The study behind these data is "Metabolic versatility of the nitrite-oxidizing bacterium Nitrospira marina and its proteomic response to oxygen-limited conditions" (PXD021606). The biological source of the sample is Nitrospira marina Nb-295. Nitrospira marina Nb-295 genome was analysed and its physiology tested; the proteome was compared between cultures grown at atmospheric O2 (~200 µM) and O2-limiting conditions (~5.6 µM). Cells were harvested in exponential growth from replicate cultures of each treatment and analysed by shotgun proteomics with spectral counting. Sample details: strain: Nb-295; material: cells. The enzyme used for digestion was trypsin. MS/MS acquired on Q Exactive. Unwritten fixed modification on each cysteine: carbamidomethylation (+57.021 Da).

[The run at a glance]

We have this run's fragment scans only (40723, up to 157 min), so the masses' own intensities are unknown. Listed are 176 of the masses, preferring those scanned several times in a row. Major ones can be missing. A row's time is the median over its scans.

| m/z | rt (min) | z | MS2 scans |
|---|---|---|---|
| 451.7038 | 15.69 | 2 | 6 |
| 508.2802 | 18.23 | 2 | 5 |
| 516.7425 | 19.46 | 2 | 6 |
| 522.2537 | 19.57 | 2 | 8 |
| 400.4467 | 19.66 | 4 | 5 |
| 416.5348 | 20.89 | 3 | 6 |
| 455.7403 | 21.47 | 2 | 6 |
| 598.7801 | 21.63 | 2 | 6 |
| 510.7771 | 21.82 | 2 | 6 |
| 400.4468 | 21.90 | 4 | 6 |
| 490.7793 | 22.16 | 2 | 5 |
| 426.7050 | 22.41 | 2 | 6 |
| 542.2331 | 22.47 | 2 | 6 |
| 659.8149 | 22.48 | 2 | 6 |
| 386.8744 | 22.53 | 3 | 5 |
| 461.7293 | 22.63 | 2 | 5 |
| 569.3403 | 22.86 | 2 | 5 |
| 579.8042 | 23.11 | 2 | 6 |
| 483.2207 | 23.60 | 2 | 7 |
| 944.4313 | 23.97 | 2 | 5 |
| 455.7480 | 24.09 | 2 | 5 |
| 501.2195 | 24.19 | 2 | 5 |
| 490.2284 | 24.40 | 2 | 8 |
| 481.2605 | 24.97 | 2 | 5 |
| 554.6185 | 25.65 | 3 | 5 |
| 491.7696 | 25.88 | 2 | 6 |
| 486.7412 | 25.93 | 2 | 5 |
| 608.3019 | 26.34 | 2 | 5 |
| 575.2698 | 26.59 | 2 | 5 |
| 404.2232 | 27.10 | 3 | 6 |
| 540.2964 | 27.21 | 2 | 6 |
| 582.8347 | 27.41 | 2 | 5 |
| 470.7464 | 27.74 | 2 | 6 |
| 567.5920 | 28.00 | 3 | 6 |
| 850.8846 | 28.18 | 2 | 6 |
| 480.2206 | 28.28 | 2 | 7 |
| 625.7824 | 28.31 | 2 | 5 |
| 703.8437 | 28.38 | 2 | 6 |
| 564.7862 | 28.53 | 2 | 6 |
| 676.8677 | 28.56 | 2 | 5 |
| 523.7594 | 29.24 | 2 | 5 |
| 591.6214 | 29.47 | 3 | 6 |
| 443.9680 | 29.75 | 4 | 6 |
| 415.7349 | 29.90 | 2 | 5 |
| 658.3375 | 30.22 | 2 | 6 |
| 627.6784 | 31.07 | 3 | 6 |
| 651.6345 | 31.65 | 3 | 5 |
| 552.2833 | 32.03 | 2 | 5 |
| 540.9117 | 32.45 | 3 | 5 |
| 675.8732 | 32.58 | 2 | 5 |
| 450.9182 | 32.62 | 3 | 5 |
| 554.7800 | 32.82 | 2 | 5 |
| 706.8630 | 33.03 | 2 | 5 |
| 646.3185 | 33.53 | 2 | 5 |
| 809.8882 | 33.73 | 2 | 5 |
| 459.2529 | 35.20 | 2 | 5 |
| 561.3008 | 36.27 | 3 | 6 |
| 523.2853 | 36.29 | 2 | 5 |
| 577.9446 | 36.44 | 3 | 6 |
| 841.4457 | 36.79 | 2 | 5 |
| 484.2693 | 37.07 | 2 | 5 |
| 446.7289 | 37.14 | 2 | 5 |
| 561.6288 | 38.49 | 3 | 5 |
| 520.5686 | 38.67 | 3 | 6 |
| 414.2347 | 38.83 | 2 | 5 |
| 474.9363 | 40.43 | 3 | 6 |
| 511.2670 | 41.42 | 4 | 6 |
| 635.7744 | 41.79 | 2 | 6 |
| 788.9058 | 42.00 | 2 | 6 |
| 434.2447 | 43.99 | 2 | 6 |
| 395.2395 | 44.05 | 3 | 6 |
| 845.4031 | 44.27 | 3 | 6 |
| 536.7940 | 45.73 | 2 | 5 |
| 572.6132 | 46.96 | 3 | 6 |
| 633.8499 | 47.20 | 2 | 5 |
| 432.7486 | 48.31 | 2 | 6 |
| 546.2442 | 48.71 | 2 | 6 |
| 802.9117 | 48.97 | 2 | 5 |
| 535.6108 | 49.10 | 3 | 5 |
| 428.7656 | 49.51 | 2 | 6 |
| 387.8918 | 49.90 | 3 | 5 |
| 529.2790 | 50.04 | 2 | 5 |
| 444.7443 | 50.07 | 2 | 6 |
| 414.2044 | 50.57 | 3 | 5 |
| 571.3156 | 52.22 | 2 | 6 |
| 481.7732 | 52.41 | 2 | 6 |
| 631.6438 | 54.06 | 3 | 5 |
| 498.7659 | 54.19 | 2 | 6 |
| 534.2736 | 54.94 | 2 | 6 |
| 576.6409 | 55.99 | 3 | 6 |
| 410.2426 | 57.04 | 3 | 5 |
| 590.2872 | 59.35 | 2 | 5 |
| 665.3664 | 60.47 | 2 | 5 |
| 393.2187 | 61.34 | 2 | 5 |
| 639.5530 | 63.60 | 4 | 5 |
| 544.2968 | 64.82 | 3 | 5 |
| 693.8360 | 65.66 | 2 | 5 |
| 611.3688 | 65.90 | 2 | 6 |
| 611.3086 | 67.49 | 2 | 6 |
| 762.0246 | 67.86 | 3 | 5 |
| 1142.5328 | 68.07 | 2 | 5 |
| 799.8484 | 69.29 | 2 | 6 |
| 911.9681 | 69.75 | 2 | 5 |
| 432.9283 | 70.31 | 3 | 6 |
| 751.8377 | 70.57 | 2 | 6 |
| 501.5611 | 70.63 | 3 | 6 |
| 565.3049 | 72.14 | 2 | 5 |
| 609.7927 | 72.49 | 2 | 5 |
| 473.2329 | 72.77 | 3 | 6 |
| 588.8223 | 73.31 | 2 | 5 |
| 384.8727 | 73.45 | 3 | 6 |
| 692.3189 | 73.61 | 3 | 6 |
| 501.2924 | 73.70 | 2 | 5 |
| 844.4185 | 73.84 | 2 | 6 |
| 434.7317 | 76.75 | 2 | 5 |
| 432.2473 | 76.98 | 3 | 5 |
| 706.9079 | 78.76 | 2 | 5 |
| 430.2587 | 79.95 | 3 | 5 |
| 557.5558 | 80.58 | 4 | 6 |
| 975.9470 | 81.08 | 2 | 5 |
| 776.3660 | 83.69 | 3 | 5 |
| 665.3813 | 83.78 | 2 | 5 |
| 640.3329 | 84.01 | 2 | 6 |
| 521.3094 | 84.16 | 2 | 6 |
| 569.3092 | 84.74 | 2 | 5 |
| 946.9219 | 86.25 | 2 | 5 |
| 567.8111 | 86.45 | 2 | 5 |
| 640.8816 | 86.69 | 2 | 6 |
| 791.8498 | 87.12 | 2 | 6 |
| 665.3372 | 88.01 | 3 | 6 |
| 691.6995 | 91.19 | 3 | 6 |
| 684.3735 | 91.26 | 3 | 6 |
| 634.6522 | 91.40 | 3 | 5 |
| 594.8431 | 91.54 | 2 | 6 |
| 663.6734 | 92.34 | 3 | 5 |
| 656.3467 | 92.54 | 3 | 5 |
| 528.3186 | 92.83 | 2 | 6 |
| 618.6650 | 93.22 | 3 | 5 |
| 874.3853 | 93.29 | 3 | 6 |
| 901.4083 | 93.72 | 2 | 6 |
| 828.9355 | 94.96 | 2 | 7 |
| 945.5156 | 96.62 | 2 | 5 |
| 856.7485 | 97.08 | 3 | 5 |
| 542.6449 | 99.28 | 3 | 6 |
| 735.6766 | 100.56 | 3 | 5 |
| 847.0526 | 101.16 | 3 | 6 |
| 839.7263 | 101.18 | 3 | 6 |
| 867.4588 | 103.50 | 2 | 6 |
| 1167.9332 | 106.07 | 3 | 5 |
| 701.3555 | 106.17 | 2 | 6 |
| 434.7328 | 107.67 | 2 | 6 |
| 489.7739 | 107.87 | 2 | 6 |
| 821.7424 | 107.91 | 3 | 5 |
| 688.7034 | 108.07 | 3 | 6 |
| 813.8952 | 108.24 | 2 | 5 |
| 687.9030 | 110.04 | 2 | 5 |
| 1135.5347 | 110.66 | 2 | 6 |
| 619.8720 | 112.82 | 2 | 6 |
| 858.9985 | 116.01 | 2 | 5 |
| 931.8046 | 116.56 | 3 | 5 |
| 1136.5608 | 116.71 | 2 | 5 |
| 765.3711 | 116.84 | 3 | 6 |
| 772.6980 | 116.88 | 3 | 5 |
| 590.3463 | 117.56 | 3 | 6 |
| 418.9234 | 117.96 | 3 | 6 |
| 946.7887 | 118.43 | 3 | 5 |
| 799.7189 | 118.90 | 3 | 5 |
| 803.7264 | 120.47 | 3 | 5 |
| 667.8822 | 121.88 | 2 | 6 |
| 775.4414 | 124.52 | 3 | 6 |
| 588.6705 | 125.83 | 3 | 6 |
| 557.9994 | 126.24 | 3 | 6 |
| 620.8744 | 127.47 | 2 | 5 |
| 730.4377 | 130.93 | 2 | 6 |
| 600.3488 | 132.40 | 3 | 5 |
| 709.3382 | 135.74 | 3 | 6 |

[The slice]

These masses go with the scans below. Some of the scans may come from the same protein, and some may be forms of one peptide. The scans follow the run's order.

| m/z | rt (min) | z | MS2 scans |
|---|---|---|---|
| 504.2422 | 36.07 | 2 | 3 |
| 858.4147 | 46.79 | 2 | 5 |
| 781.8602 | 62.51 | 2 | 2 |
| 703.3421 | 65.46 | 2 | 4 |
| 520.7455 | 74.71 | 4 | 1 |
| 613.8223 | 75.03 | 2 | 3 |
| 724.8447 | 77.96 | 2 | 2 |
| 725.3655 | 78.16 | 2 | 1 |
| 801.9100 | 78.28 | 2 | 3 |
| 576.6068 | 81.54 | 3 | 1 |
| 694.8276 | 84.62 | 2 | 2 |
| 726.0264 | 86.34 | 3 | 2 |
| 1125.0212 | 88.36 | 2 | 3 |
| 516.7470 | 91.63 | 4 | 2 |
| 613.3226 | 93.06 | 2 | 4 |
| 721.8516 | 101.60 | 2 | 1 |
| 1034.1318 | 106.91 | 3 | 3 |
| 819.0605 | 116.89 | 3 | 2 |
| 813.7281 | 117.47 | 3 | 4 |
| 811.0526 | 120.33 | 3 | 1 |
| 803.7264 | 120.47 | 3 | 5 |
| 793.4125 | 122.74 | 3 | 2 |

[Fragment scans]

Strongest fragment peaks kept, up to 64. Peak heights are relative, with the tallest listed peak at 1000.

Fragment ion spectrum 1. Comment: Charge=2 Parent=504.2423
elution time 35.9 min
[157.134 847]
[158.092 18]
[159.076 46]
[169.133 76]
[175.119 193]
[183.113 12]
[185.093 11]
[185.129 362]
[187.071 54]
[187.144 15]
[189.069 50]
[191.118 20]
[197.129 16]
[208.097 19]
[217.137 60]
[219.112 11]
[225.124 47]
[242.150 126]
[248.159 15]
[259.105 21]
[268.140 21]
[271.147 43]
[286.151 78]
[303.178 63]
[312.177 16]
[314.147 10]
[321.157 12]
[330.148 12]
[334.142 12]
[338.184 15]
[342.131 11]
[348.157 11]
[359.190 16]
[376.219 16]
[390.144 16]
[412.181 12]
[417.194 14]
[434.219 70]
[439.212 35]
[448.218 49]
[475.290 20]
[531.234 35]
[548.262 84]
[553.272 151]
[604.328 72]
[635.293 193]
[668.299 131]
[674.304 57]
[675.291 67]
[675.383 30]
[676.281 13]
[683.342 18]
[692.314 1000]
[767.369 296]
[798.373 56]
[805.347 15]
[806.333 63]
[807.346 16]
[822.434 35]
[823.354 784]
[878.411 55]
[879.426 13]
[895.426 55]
Sequence: ALMGSNMQR
Reliability: confident
Alternative assignments: none
What each peak is:
- 692.31: y6
- 157.13: a2
- 823.35: y7
- 185.13: b2
- 635.29: y5
- 175.12: y1
- 548.26: y4
- 286.15: y2-NH3
- 434.22: y3
- 675.29: y6-NH3
- 303.18: y2
- 806.33: y7-NH3
- 674.30: y6-H2O
- 189.07: internal MG
- 531.23: y4-NH3
- 259.11: internal GSN
- 158.09: y1-NH3
- 390.14: internal MGSN
- 805.35: y7-H2O
- 417.19: y3-NH3
- 412.18: y7++

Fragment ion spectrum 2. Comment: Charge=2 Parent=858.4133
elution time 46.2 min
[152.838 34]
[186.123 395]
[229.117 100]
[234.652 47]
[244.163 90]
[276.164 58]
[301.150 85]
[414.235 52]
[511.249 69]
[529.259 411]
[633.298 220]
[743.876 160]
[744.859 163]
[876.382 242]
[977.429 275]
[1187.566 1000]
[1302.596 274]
Sequence: VEGKDPLTGGEPMETR
Reliability: fairly confident
Alternative assignments: none
What each peak is:
- 1187.57: y11
- 529.26: b5
- 186.12: internal GK
- 977.43: y9
- 1302.60: y12
- 876.38: y8
- 633.30: y5
- 229.12: b2
- 301.15: internal GKD
- 511.25: b5-H2O
- 276.16: y2
- 414.24: b4

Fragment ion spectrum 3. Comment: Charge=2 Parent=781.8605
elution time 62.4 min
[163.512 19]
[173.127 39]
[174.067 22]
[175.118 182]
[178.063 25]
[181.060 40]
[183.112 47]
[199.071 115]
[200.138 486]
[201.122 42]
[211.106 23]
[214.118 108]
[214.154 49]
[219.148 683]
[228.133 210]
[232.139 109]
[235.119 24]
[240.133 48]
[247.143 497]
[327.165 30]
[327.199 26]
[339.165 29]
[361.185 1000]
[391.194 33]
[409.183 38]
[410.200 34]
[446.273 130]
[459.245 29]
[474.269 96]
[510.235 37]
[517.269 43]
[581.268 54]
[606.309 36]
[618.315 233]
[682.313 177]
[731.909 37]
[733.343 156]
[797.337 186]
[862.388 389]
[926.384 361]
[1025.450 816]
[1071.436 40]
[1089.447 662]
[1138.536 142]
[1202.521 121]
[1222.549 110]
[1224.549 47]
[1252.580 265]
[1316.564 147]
Sequence: FVNIYEDTATSM(+15.99)R
Reliability: confident
Alternative assignments: none
What each peak is:
- 361.19: b3
- 1025.45: y9-CH4SO
- 219.15: a2
- 1089.45: y9
- 247.14: b2
- 200.14: internal NI-CO
- 862.39: y8-CH4SO
- 926.38: y8
- 1252.58: y11-CH4SO
- 618.32: y6-CH4SO
- 228.13: internal NI
- 797.34: y7
- 175.12: y1
- 682.31: y6
- 733.34: y7-CH4SO
- 1316.56: y11
- 1138.54: y10-CH4SO
- 446.27: a4
- 1202.52: y10
- 214.12: internal VN
- 474.27: b4
- 581.27: y5
- 1224.55: b11-NH3
- 517.27: y5-CH4SO
- 1071.44: y9-H2O
- 409.18: y3
- 510.24: y4
- 391.19: internal NIY
- 327.20: internal VNI

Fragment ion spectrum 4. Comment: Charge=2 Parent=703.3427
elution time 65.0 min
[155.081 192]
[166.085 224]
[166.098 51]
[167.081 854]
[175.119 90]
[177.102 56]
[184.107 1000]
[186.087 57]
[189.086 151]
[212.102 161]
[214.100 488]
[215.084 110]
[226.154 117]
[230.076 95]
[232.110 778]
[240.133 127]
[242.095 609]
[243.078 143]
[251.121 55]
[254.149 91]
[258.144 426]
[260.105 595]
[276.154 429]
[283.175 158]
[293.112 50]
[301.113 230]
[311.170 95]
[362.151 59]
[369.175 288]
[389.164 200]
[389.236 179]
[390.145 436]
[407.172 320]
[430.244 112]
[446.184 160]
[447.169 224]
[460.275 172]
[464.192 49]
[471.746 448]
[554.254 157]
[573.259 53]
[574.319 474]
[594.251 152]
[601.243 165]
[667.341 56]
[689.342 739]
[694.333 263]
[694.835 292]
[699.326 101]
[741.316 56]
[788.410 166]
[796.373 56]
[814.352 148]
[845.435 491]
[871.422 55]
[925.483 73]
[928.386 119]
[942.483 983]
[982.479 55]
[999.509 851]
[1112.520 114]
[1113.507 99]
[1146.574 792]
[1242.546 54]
Sequence: QMFGPGVDNAIEK
Reliability: confident
Alternative assignments: none
What each peak is:
- 942.48: y9
- 999.51: y10
- 1146.57: y11
- 232.11: a2
- 689.34: y6
- 242.10: b2-H2O
- 260.11: b2
- 845.44: y8
- 574.32: y5
- 471.75: y9++
- 390.15: b3-NH3
- 276.15: y2
- 258.14: y2-H2O
- 407.17: b3
- 694.84: precursor-H2O++ isotope
- 369.18: internal PGVD
- 694.33: precursor-H2O++
- 301.11: internal DNA
- 447.17: b4-NH3
- 389.16: b3-H2O
- 155.08: internal GP
- 389.24: y3
- 460.28: y4
- 788.41: y7
- 601.24: b6-NH3
- 212.10: internal GPG
- 446.18: b4-H2O
- 554.25: internal PGVDNA
- 814.35: b8-H2O
- 243.08: b2-NH3
- 928.39: b9-H2O
- 1112.52: b11-H2O
- 699.33: b7-H2O
- 1113.51: b11-NH3
- 230.08: internal DN
- 311.17: internal GPGV
- 254.15: internal PGV
- 186.09: internal NA
- 982.48: y10-NH3
- 1242.55: b12-NH3
- 464.19: b4

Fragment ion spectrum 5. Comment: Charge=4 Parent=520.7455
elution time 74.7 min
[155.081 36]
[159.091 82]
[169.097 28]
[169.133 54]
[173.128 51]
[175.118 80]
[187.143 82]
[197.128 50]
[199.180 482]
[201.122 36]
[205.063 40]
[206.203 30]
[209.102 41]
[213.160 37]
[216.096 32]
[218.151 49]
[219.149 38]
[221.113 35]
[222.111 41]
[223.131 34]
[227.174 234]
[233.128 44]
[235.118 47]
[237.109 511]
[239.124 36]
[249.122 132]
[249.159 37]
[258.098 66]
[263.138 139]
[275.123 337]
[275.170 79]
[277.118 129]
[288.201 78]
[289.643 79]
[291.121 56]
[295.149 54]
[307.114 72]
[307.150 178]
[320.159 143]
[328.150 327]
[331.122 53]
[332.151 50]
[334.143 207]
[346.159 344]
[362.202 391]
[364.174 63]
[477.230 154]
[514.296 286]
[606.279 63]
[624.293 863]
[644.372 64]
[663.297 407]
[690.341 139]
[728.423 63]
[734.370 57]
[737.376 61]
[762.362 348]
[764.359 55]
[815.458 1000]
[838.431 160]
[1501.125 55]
Sequence: HHAPYGVFEGM(+15.99)TIFDSGAK
Reliability: confident
Alternative assignments: none
What each peak is:
- 624.29: y6
- 663.30: b6
- 362.20: y4
- 762.36: b7
- 346.16: b3
- 275.12: b2
- 328.15: b3-H2O
- 838.43: y8
- 477.23: y5
- 320.16: internal YGV
- 249.12: internal FE-CO
- 277.12: internal FE
- 275.17: y3
- 606.28: b5
- 737.38: y7
- 734.37: a7
- 331.12: internal DSGA
- 332.15: b6++
- 218.15: y2
- 222.11: b4++
- 209.10: internal HA
- 205.06: internal GM(+15.99)
- 201.12: y2-NH3
- 239.12: y5++
- 216.10: internal SGA
- 169.10: internal AP

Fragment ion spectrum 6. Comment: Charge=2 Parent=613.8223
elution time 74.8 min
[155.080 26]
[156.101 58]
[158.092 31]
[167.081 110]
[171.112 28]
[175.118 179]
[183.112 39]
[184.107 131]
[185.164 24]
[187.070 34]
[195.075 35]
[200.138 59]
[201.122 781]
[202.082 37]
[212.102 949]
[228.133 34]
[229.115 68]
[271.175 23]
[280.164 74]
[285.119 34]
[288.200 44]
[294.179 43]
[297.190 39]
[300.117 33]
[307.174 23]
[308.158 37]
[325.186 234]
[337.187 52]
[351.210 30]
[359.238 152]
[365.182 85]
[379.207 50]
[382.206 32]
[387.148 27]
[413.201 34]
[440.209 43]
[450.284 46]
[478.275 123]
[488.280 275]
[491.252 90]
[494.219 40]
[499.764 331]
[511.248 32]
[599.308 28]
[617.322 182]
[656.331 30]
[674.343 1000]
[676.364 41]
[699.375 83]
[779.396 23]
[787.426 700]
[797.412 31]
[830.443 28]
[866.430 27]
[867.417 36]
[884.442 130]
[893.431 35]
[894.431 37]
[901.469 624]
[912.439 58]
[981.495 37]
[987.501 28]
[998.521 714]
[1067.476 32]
Sequence: unidentified

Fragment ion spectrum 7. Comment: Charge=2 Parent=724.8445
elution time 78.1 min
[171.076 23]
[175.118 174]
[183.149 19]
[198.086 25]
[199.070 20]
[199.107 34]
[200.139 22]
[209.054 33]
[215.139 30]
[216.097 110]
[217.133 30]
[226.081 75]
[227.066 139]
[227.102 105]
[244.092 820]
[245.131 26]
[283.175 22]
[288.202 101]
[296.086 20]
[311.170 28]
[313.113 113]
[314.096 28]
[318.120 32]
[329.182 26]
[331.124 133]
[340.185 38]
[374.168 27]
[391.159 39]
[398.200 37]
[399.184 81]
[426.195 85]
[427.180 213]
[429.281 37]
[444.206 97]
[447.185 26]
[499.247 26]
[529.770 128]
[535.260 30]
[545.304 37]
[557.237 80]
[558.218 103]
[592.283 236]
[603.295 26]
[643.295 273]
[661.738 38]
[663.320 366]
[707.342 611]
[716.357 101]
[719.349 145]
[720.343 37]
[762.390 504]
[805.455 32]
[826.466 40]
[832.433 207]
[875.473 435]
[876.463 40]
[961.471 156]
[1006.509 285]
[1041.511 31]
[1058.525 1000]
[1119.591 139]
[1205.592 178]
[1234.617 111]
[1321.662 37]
Sequence: (-17.03)-QSDLM(+15.99)IVAGTVCR
Reliability: confident
Alternative assignments: none
What each peak is:
- 762.39: y7
- 875.47: y8
- 663.32: y6
- 592.28: y5
- 427.18: b4
- 175.12: y1
- 399.18: a4
- 318.12: y2-NH3
- 535.26: y4
- 314.10: b3
- 329.18: internal VAGT
- 171.08: a2
- 199.07: b2
- 296.09: b3-H2O

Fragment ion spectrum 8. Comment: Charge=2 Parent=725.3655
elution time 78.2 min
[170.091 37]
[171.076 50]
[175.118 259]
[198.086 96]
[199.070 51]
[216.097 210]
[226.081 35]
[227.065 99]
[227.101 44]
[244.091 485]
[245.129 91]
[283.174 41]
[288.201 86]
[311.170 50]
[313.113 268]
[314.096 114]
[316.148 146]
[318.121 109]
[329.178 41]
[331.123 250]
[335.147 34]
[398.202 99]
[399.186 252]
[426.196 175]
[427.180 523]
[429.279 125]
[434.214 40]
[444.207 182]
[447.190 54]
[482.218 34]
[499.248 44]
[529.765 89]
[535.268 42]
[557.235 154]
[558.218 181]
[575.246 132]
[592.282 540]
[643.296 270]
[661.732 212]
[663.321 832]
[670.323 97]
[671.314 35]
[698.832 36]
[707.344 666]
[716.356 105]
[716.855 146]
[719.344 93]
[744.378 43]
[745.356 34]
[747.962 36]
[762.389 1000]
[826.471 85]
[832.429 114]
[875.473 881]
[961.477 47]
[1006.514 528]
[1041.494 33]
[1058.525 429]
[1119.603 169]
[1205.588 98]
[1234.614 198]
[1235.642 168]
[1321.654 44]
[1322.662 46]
Relative to scan 7, the neutral mass is about 1.04 Da heavier. Recurring here: that scan's y1, y4, y5, y6, y7 and y8.
Sequence: QSDLMIVAGTVCR
Reliability: confident
Alternative assignments: none
What each peak is:
- 762.39: y7
- 875.47: y8
- 663.32: y6
- 592.28: y5
- 1006.51: y9
- 427.18: b4-NH3
- 313.11: b3-H2O
- 175.12: y1
- 331.12: b3
- 216.10: b2
- 1234.61: y11
- 444.21: b4
- 558.22: b5-NH3
- 426.20: b4-H2O
- 1119.60: y10
- 557.24: b5-H2O
- 716.86: precursor-H2O++ isotope
- 316.15: internal SDL
- 575.25: b5
- 314.10: b3-NH3
- 318.12: y2-NH3
- 716.36: precursor-H2O++
- 670.32: b6-H2O
- 198.09: b2-H2O
- 245.13: internal LM
- 447.19: internal SDLM
- 199.07: b2-NH3
- 1322.66: y12 isotope
- 1321.65: y12
- 744.38: y7-H2O
- 535.27: y4
- 329.18: internal VAGT
- 434.21: y3
- 335.15: y2
- 745.36: y7-NH3

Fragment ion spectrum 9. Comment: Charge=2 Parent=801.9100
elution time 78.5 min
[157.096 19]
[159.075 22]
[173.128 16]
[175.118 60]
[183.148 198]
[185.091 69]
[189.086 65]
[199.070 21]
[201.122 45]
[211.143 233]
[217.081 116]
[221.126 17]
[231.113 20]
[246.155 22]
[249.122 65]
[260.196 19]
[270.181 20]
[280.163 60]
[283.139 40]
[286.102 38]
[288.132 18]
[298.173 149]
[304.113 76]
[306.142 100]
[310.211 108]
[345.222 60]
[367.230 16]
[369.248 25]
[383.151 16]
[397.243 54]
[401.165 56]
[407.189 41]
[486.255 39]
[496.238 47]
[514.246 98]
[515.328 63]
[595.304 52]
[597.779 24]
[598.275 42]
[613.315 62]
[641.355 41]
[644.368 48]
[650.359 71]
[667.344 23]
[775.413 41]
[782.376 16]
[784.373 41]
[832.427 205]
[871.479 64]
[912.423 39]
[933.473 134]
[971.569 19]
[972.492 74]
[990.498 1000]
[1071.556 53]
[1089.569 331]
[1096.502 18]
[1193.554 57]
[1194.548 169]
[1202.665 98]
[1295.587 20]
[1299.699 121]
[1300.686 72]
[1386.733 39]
Sequence: no peptide assigned

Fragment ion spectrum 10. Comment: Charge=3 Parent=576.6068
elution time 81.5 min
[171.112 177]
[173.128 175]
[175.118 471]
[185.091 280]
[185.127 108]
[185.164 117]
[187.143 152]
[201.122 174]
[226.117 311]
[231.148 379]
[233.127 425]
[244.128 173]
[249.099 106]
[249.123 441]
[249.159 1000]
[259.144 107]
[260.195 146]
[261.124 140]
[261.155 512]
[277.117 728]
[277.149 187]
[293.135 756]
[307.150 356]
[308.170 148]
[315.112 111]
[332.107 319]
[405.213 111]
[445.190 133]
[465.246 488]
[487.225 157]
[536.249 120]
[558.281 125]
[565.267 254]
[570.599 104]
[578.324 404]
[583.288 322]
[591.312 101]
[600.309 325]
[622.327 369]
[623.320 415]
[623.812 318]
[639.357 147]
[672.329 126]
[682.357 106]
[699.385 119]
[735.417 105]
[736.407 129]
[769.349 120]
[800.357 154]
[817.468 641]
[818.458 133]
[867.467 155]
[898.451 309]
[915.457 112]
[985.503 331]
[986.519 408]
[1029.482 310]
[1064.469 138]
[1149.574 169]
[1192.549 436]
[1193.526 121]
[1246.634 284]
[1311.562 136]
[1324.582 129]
Sequence: KFEMYNDTVLGFNK with a sodium ion in place of a proton (+21.982 Da); the site is not settled
Reliability: fairly confident
Alternative assignments: none
What each peak is:
- 261.16: y2
- 465.25: y4
- 1192.55: y10
- 233.13: y4++
- 578.32: y5
- 1029.48: y9
- 244.13: y2-NH3
- 800.36: y13++
- 536.25: b4
- 915.46: y8
- 405.21: b3
- 259.14: b2-NH3
- 570.60: precursor-H2O+++

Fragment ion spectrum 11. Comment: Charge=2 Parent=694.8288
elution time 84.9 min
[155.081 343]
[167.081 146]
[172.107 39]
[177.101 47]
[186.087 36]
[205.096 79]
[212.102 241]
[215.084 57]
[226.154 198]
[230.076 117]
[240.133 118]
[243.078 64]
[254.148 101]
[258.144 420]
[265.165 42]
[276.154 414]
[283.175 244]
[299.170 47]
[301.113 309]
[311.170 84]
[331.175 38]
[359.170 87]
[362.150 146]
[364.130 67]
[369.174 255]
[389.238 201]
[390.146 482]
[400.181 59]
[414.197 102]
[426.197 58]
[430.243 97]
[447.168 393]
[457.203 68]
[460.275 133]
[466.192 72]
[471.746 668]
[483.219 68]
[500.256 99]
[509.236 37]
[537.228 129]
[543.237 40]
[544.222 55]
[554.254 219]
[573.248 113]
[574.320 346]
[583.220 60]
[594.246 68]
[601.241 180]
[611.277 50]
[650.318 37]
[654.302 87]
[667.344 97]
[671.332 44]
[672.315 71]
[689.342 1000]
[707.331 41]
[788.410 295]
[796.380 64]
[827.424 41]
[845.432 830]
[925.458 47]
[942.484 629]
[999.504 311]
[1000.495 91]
Compared with scan 4, this peptide measures about 17.03 Da lighter. Shared peaks include that scan's y4, y5, y6, y7, y8, y9, y9++ and y10. Shifted by that mass: that scan's b2 to 243.08, b3 to 390.15, b4 to 447.17.
Sequence: (-17.03)-QMFGPGVDNAIEK
Reliability: confident
Alternative assignments: none
What each peak is:
- 689.34: y6
- 845.43: y8
- 471.75: y9++
- 942.48: y9
- 390.15: b3
- 258.14: y2-H2O
- 276.15: y2
- 447.17: b4
- 574.32: y5
- 155.08: internal GP
- 999.50: y10
- 301.11: internal DNA
- 788.41: y7
- 369.17: internal PGVD
- 212.10: internal GPG
- 554.25: internal PGVDNA
- 389.24: y3
- 601.24: b6
- 362.15: a3
- 460.28: y4
- 230.08: internal DN
- 573.25: a6
- 414.20: internal DNAI
- 254.15: internal PGV
- 500.26: y10++
- 359.17: internal FGPG
- 311.17: internal GPGV
- 205.10: internal FG
- 672.32: y6-NH3
- 483.22: internal PGVDN
- 243.08: b2
- 400.18: internal VDNA
- 215.08: a2
- 544.22: b5
- 925.46: y9-NH3
- 177.10: internal FG-CO
- 299.17: internal NAI
- 671.33: y6-H2O
- 827.42: y8-H2O
- 186.09: internal NA

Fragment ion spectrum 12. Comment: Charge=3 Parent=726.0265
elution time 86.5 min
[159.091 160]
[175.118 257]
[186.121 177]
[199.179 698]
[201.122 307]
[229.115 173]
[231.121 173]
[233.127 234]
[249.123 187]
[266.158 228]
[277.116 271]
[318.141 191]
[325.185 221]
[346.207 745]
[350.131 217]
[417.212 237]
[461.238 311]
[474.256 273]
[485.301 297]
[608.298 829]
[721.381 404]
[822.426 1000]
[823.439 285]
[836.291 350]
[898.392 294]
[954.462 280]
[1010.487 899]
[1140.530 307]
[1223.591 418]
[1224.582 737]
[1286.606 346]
Sequence: KHHAPYGVFEGMTIFDAGAK
Reliability: confident
Alternative assignments: none
What each peak is:
- 822.43: y8
- 1010.49: y10
- 608.30: y6
- 346.21: y4
- 1223.59: b11
- 721.38: y7
- 1286.61: y12
- 461.24: y5
- 201.12: y2-NH3
- 474.26: b4
- 277.12: internal FE
- 417.21: internal PYGV
- 266.16: b2
- 318.14: internal PYG
- 249.12: internal FE-CO
- 231.12: y5++
- 229.12: b4-NH3++

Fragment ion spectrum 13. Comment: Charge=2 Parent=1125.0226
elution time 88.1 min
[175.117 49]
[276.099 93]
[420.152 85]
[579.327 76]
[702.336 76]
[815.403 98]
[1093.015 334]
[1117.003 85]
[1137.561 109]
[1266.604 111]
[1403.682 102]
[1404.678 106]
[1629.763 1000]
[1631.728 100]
Sequence: M(+15.99)QGSSLPEHETYFFYLQR
Reliability: fairly confident
Alternative assignments: none
What each peak is:
- 1629.76: y12
- 1093.02: precursor-CH4SO++
- 1266.60: y9
- 1137.56: y8
- 1404.68: y10 isotope
- 1403.68: y10
- 276.10: b2
- 420.15: b4
- 579.33: y4
- 702.34: y10++
- 175.12: y1

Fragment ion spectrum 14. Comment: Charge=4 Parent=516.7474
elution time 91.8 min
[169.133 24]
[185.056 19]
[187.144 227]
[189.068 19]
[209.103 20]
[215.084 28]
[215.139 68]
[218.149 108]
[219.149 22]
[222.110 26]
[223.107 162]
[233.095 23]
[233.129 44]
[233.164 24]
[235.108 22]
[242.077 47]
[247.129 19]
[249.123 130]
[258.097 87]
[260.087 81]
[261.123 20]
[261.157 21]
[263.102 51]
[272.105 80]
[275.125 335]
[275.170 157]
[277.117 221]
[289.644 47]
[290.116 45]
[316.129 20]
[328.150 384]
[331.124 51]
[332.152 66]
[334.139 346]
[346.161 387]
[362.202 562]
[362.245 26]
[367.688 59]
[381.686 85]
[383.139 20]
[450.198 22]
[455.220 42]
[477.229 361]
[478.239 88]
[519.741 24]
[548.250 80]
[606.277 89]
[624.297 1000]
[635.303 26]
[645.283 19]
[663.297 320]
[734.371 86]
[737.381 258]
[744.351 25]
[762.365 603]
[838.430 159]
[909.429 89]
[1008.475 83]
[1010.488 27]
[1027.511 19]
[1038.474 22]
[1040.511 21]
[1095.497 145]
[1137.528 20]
Against scan 5, this peptide measures about 15.99 Da lighter. Shared peaks include scan 5's b7, y2, y3, y4, y5, y6, y7 and y8.
Sequence: HHAPYGVFEGMTIFDSGAK
Reliability: confident
Alternative assignments: none
What each peak is:
- 624.30: y6
- 762.37: b7
- 362.20: y4
- 346.16: b3
- 328.15: b3-H2O
- 477.23: y5
- 334.14: internal FEG
- 275.13: b2
- 663.30: b6
- 737.38: y7
- 187.14: internal TI-CO
- 277.12: internal FE
- 838.43: y8
- 275.17: y3
- 1095.50: b10
- 249.12: internal FE-CO
- 218.15: y2
- 909.43: b8
- 606.28: b5
- 734.37: a7
- 381.69: b7++
- 1008.48: y10-H2O
- 260.09: internal DSG
- 272.11: internal GMT-H2O
- 548.25: b10++
- 215.14: internal TI
- 332.15: b6++
- 331.12: internal DSGA
- 263.10: internal FD
- 242.08: internal DSG-H2O
- 290.12: internal GMT
- 233.13: internal PY-CO
- 455.22: b8++
- 215.08: internal MT-H2O
- 222.11: b4++
- 635.30: a6
- 744.35: b7-H2O
- 233.16: internal IF-CO
- 519.74: b9++
- 233.10: internal MT
- 235.11: internal FD-CO
- 1038.47: b9
- 261.16: internal IF
- 209.10: internal HA
- 316.13: internal FEG-H2O
- 1137.53: y11-H2O
- 261.12: internal PY
- 247.13: a2
- 189.07: internal GM
- 645.28: b6-H2O

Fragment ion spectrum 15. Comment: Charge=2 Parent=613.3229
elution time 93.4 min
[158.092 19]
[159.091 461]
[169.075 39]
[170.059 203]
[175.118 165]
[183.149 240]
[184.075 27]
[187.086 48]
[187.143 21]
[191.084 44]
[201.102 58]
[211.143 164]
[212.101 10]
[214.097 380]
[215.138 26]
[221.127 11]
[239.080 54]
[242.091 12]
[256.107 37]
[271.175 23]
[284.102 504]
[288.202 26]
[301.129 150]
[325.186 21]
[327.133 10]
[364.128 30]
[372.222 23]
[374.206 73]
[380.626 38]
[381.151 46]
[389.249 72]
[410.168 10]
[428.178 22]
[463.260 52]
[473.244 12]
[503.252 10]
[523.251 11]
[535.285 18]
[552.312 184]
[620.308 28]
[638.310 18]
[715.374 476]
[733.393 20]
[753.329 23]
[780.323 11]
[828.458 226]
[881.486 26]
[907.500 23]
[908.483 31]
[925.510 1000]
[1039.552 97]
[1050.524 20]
Sequence: WNPLYYTIR
Reliability: confident
Alternative assignments: none
What each peak is:
- 925.51: y7
- 284.10: b2-NH3
- 715.37: y5
- 159.09: imm W
- 183.15: internal PL-CO
- 828.46: y6
- 552.31: y4
- 175.12: y1
- 211.14: internal PL
- 301.13: b2
- 1039.55: y8
- 374.21: internal PLY
- 389.25: y3
- 463.26: y7++
- 381.15: b3-NH3
- 908.48: y7-NH3
- 288.20: y2
- 215.14: internal TI
- 271.18: y2-NH3
- 907.50: y7-H2O
- 372.22: y3-NH3
- 428.18: internal YYT
- 187.14: internal TI-CO
- 325.19: internal NPL
- 158.09: y1-NH3
- 535.29: y4-NH3
- 327.13: internal YY
- 212.10: internal NP
- 410.17: internal YYT-H2O

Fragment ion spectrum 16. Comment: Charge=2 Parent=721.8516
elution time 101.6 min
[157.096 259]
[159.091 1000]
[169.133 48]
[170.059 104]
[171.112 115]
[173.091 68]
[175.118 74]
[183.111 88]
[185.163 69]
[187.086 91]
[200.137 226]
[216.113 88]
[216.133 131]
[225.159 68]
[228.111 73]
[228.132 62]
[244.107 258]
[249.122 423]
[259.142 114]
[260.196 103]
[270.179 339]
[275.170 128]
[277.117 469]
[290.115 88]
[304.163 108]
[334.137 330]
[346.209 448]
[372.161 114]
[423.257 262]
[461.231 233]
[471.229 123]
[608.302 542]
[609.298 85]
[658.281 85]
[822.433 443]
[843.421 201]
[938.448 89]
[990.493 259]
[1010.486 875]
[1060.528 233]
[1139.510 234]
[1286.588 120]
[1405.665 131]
Against scan 12, the neutral mass is about 733.37 Da lighter. Recurring here: scan 12's y4, y5, y6, y8, y10 and y12.
Sequence: GVFEGMTIFDAGAK
Reliability: confident
Alternative assignments: none
What each peak is:
- 1010.49: y10
- 608.30: y6
- 346.21: y4
- 822.43: y8
- 334.14: internal FEG
- 157.10: b2
- 461.23: y5
- 200.14: y2-H2O
- 275.17: y3
- 1286.59: y12
- 304.16: b3
- 290.12: internal GMT

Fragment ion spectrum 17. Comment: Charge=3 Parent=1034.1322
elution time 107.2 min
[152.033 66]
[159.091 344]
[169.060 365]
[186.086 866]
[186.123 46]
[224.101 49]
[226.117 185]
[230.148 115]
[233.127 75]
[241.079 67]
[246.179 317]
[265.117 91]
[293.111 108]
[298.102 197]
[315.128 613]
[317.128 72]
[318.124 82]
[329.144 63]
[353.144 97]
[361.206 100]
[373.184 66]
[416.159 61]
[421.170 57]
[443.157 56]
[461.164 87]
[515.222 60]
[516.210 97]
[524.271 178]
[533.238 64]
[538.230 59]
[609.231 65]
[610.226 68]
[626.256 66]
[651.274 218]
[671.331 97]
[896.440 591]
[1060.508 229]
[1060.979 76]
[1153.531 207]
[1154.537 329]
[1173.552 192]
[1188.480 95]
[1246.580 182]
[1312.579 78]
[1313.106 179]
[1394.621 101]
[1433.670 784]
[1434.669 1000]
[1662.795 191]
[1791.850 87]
Sequence: GQEYMWWN(+0.98)NVETKPYGGYPQFYDVK
Reliability: tentative
Alternative assignments: GQEYMWWNN(+0.98)VETKPYGGYPQFYDVK [tentative]
What each peak is (best match):
- 1434.67: y12 isotope
- 186.09: b2
- 1433.67: y12
- 315.13: b3
- 896.44: y7
- 169.06: b2-NH3
- 159.09: imm W
- 246.18: y2
- 1060.51: y18++
- 651.27: internal PQFYD
- 1153.53: y19++
- 298.10: b3-NH3
- 1173.55: y10
- 1662.80: y14
- 226.12: internal PQ
- 1246.58: y20++
- 524.27: y4
- 230.15: internal TK
- 293.11: internal EY
- 361.21: y3
- 671.33: y5
- 265.12: internal EY-CO
- 461.16: b4-NH3
- 1791.85: y15
- 318.12: internal MW
- 610.23: internal EYMW
- 373.18: internal PQF
- 609.23: b5
- 329.14: internal N(+0.98)NV
- 515.22: internal WN(+0.98)NV
- 538.23: internal PYGGY
- 421.17: internal QEY

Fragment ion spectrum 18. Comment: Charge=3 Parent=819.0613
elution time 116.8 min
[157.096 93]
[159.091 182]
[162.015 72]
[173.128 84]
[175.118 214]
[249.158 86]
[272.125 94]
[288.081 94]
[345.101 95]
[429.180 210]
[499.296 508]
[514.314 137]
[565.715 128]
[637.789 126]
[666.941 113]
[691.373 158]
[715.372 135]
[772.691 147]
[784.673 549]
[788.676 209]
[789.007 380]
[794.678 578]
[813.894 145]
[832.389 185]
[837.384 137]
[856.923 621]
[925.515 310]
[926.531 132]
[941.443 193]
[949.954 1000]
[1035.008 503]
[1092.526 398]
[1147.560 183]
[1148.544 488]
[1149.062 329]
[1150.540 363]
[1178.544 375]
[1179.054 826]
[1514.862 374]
Compared with scan 15, this peptide measures about 1229.53 Da heavier. Shared peaks include that scan's y1, y5 and y7.
Sequence: VGDDGLWSEDRWNPLYYTIR
Reliability: confident
Alternative assignments: none
What each peak is:
- 949.95: y14++
- 1179.05: y19++ isotope
- 856.92: y13++
- 1035.01: y16++
- 1092.53: y17++
- 1178.54: y19++
- 925.52: y7
- 175.12: y1
- 941.44: y14-NH3++
- 159.09: imm W
- 691.37: y10++
- 715.37: y5
- 345.10: internal GDDG
- 272.13: b3
- 288.08: internal GDD
- 157.10: b2

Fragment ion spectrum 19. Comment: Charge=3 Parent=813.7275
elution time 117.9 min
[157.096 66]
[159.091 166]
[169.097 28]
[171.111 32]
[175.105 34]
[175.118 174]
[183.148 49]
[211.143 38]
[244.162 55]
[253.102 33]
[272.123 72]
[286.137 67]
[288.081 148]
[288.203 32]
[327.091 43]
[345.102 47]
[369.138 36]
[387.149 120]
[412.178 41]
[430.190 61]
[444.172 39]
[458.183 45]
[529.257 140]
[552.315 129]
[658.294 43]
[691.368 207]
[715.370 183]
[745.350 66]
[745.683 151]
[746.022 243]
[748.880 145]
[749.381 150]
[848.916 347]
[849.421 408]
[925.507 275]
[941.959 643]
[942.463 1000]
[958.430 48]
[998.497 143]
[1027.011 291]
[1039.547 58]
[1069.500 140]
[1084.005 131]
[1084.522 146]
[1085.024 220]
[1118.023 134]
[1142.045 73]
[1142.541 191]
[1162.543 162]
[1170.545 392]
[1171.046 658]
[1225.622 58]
Compared with scan 15, the neutral mass is about 1213.53 Da heavier. The peaks in common include scan 15's y1, y2, y4, y5, y7 and y8.
Sequence: VGDDGLWAEDRWNPLYYTIR
Reliability: confident
Alternative assignments: none
What each peak is:
- 942.46: y14++ isotope
- 1171.05: y19++ isotope
- 941.96: y14++
- 849.42: y13++ isotope
- 1170.55: y19++
- 848.92: y13++
- 1027.01: y16++
- 925.51: y7
- 1085.02: y17++ isotope
- 691.37: y10++
- 1142.54: y18++ isotope
- 715.37: y5
- 175.12: y1
- 159.09: imm W
- 749.38: y11++ isotope
- 288.08: internal GDD
- 1084.52: y17++
- 748.88: y11++
- 998.50: y15++
- 552.32: y4
- 387.15: b4
- 1142.05: y18++
- 272.12: b3
- 286.14: internal DGL
- 157.10: b2
- 1039.55: y8
- 1225.62: y9
- 183.15: internal PL-CO
- 345.10: internal GDDG
- 444.17: b5
- 211.14: internal PL
- 369.14: b4-H2O
- 171.11: internal GL
- 288.20: y2

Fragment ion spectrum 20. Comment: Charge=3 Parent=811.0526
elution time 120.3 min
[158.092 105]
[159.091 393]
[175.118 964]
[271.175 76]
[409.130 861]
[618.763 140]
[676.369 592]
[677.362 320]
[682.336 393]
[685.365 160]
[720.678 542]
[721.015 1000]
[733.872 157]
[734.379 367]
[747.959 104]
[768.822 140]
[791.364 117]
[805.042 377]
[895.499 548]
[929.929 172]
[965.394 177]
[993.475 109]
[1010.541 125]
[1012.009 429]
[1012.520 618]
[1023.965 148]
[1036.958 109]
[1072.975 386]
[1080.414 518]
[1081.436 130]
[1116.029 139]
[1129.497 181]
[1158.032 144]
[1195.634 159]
Sequence: VGDDGLWAEDRWNPLYYAIR, carrying a sodium ion in place of a proton (+21.982 Da) at an undetermined site
Reliability: tentative
Alternative assignments: none
What each peak is:
- 175.12: y1
- 409.13: b4
- 676.37: y10++
- 895.50: y7
- 1080.41: b10
- 1012.01: y16++
- 159.09: imm W
- 805.04: precursor-H2O+++
- 1129.50: y18-NH3++
- 965.39: b9
- 685.37: y5
- 1195.63: y9
- 733.87: y11++
- 1158.03: y19-NH3++
- 618.76: b11++
- 768.82: b13++
- 1036.96: b17++
- 158.09: y1-NH3
- 271.18: y2-NH3

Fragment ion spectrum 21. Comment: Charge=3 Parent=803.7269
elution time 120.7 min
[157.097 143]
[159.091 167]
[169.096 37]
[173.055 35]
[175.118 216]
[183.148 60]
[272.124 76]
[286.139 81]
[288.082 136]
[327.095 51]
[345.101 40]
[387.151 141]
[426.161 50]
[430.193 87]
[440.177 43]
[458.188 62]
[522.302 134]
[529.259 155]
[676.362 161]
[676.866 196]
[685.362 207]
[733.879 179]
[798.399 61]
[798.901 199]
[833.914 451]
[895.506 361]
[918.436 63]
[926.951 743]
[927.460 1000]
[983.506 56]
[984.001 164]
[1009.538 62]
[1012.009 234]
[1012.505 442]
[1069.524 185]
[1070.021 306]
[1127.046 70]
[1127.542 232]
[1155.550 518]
Sequence: VGDDGLWAEDRWNPLYYAIR
Reliability: confident
Alternative assignments: none
What each peak is:
- 927.46: y14++ isotope
- 926.95: y14++
- 1155.55: y19++
- 833.91: y13++
- 1012.51: y16++ isotope
- 895.51: y7
- 1070.02: y17++ isotope
- 1012.01: y16++
- 175.12: y1
- 685.36: y5
- 676.87: y10++ isotope
- 1069.52: y17++
- 733.88: y11++
- 159.09: imm W
- 676.36: y10++
- 157.10: b2
- 387.15: b4
- 288.08: internal GDD
- 522.30: y4
- 286.14: internal DGL
- 272.12: b3
- 1127.05: y18++
- 918.44: y14-NH3++
- 1009.54: y8
- 798.40: y12++
- 983.51: y15++
- 426.16: b5-H2O
- 345.10: internal GDDG
- 173.06: internal GD

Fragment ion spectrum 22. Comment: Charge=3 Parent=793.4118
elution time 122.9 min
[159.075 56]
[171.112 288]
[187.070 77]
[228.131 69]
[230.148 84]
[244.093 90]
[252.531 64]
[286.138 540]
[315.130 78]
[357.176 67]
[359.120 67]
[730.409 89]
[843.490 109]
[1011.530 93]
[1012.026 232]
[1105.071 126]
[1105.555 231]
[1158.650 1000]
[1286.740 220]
Sequence: none found

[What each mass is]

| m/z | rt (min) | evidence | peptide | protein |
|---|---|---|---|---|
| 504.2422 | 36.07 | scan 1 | ALMGSNMQR | rpoB |
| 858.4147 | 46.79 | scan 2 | VEGKDPLTGGEPMETR | nxrB |
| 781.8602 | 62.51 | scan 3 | FVNIYEDTATSM(+15.99)R | nxrB |
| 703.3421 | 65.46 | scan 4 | QMFGPGVDNAIEK | nxrB |
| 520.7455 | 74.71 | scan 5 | HHAPYGVFEGM(+15.99)TIFDSGAK | a variant or close relative of nxrB |
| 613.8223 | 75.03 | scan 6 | unknown | - |
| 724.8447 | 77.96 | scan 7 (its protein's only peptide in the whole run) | (-17.03)-QSDLM(+15.99)IVAGTVCR | nuoB (rests on one peptide) |
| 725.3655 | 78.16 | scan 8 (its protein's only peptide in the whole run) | QSDLMIVAGTVCR | nuoB (rests on one peptide) |
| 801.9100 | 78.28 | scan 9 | unknown | - |
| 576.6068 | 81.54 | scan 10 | KFEMYNDTVLGFNK with a sodium ion in place of a proton (+21.982 Da) (unlocalised) | nxrB |
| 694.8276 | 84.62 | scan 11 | (-17.03)-QMFGPGVDNAIEK | nxrB |
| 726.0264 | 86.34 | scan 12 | KHHAPYGVFEGMTIFDAGAK | nxrB |
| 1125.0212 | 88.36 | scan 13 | M(+15.99)QGSSLPEHETYFFYLQR | nxrB |
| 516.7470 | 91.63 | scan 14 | HHAPYGVFEGMTIFDSGAK | a variant or close relative of nxrB |
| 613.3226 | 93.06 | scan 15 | WNPLYYTIR | nxrB |
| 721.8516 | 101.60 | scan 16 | GVFEGMTIFDAGAK | nxrB |
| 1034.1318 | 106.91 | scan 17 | GQEYMWWN(+0.98)NVETKPYGGYPQFYDVK (site uncertain) | nxrB |
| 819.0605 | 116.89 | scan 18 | VGDDGLWSEDRWNPLYYTIR | nxrB |
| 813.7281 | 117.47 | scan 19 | VGDDGLWAEDRWNPLYYTIR | a variant or close relative of nxrB |
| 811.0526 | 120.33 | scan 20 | VGDDGLWAEDRWNPLYYAIR with a sodium ion in place of a proton (+21.982 Da) (unlocalised) (only a guess) | a variant or close relative of nxrB, if the peptide is right |
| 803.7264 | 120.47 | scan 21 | VGDDGLWAEDRWNPLYYAIR | a variant or close relative of nxrB |
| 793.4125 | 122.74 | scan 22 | unknown | - |

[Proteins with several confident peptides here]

- Scans 2, 3, 4, 5, 10, 11, 12, 13, 14, 15, 16, 17, 18, 19 and 21: 13 peptides of Nitrite oxidoreductase beta subunit (nxrB, U6BKS5, Nitrospira marina) or of its close relatives. Scan 20 may belong here too.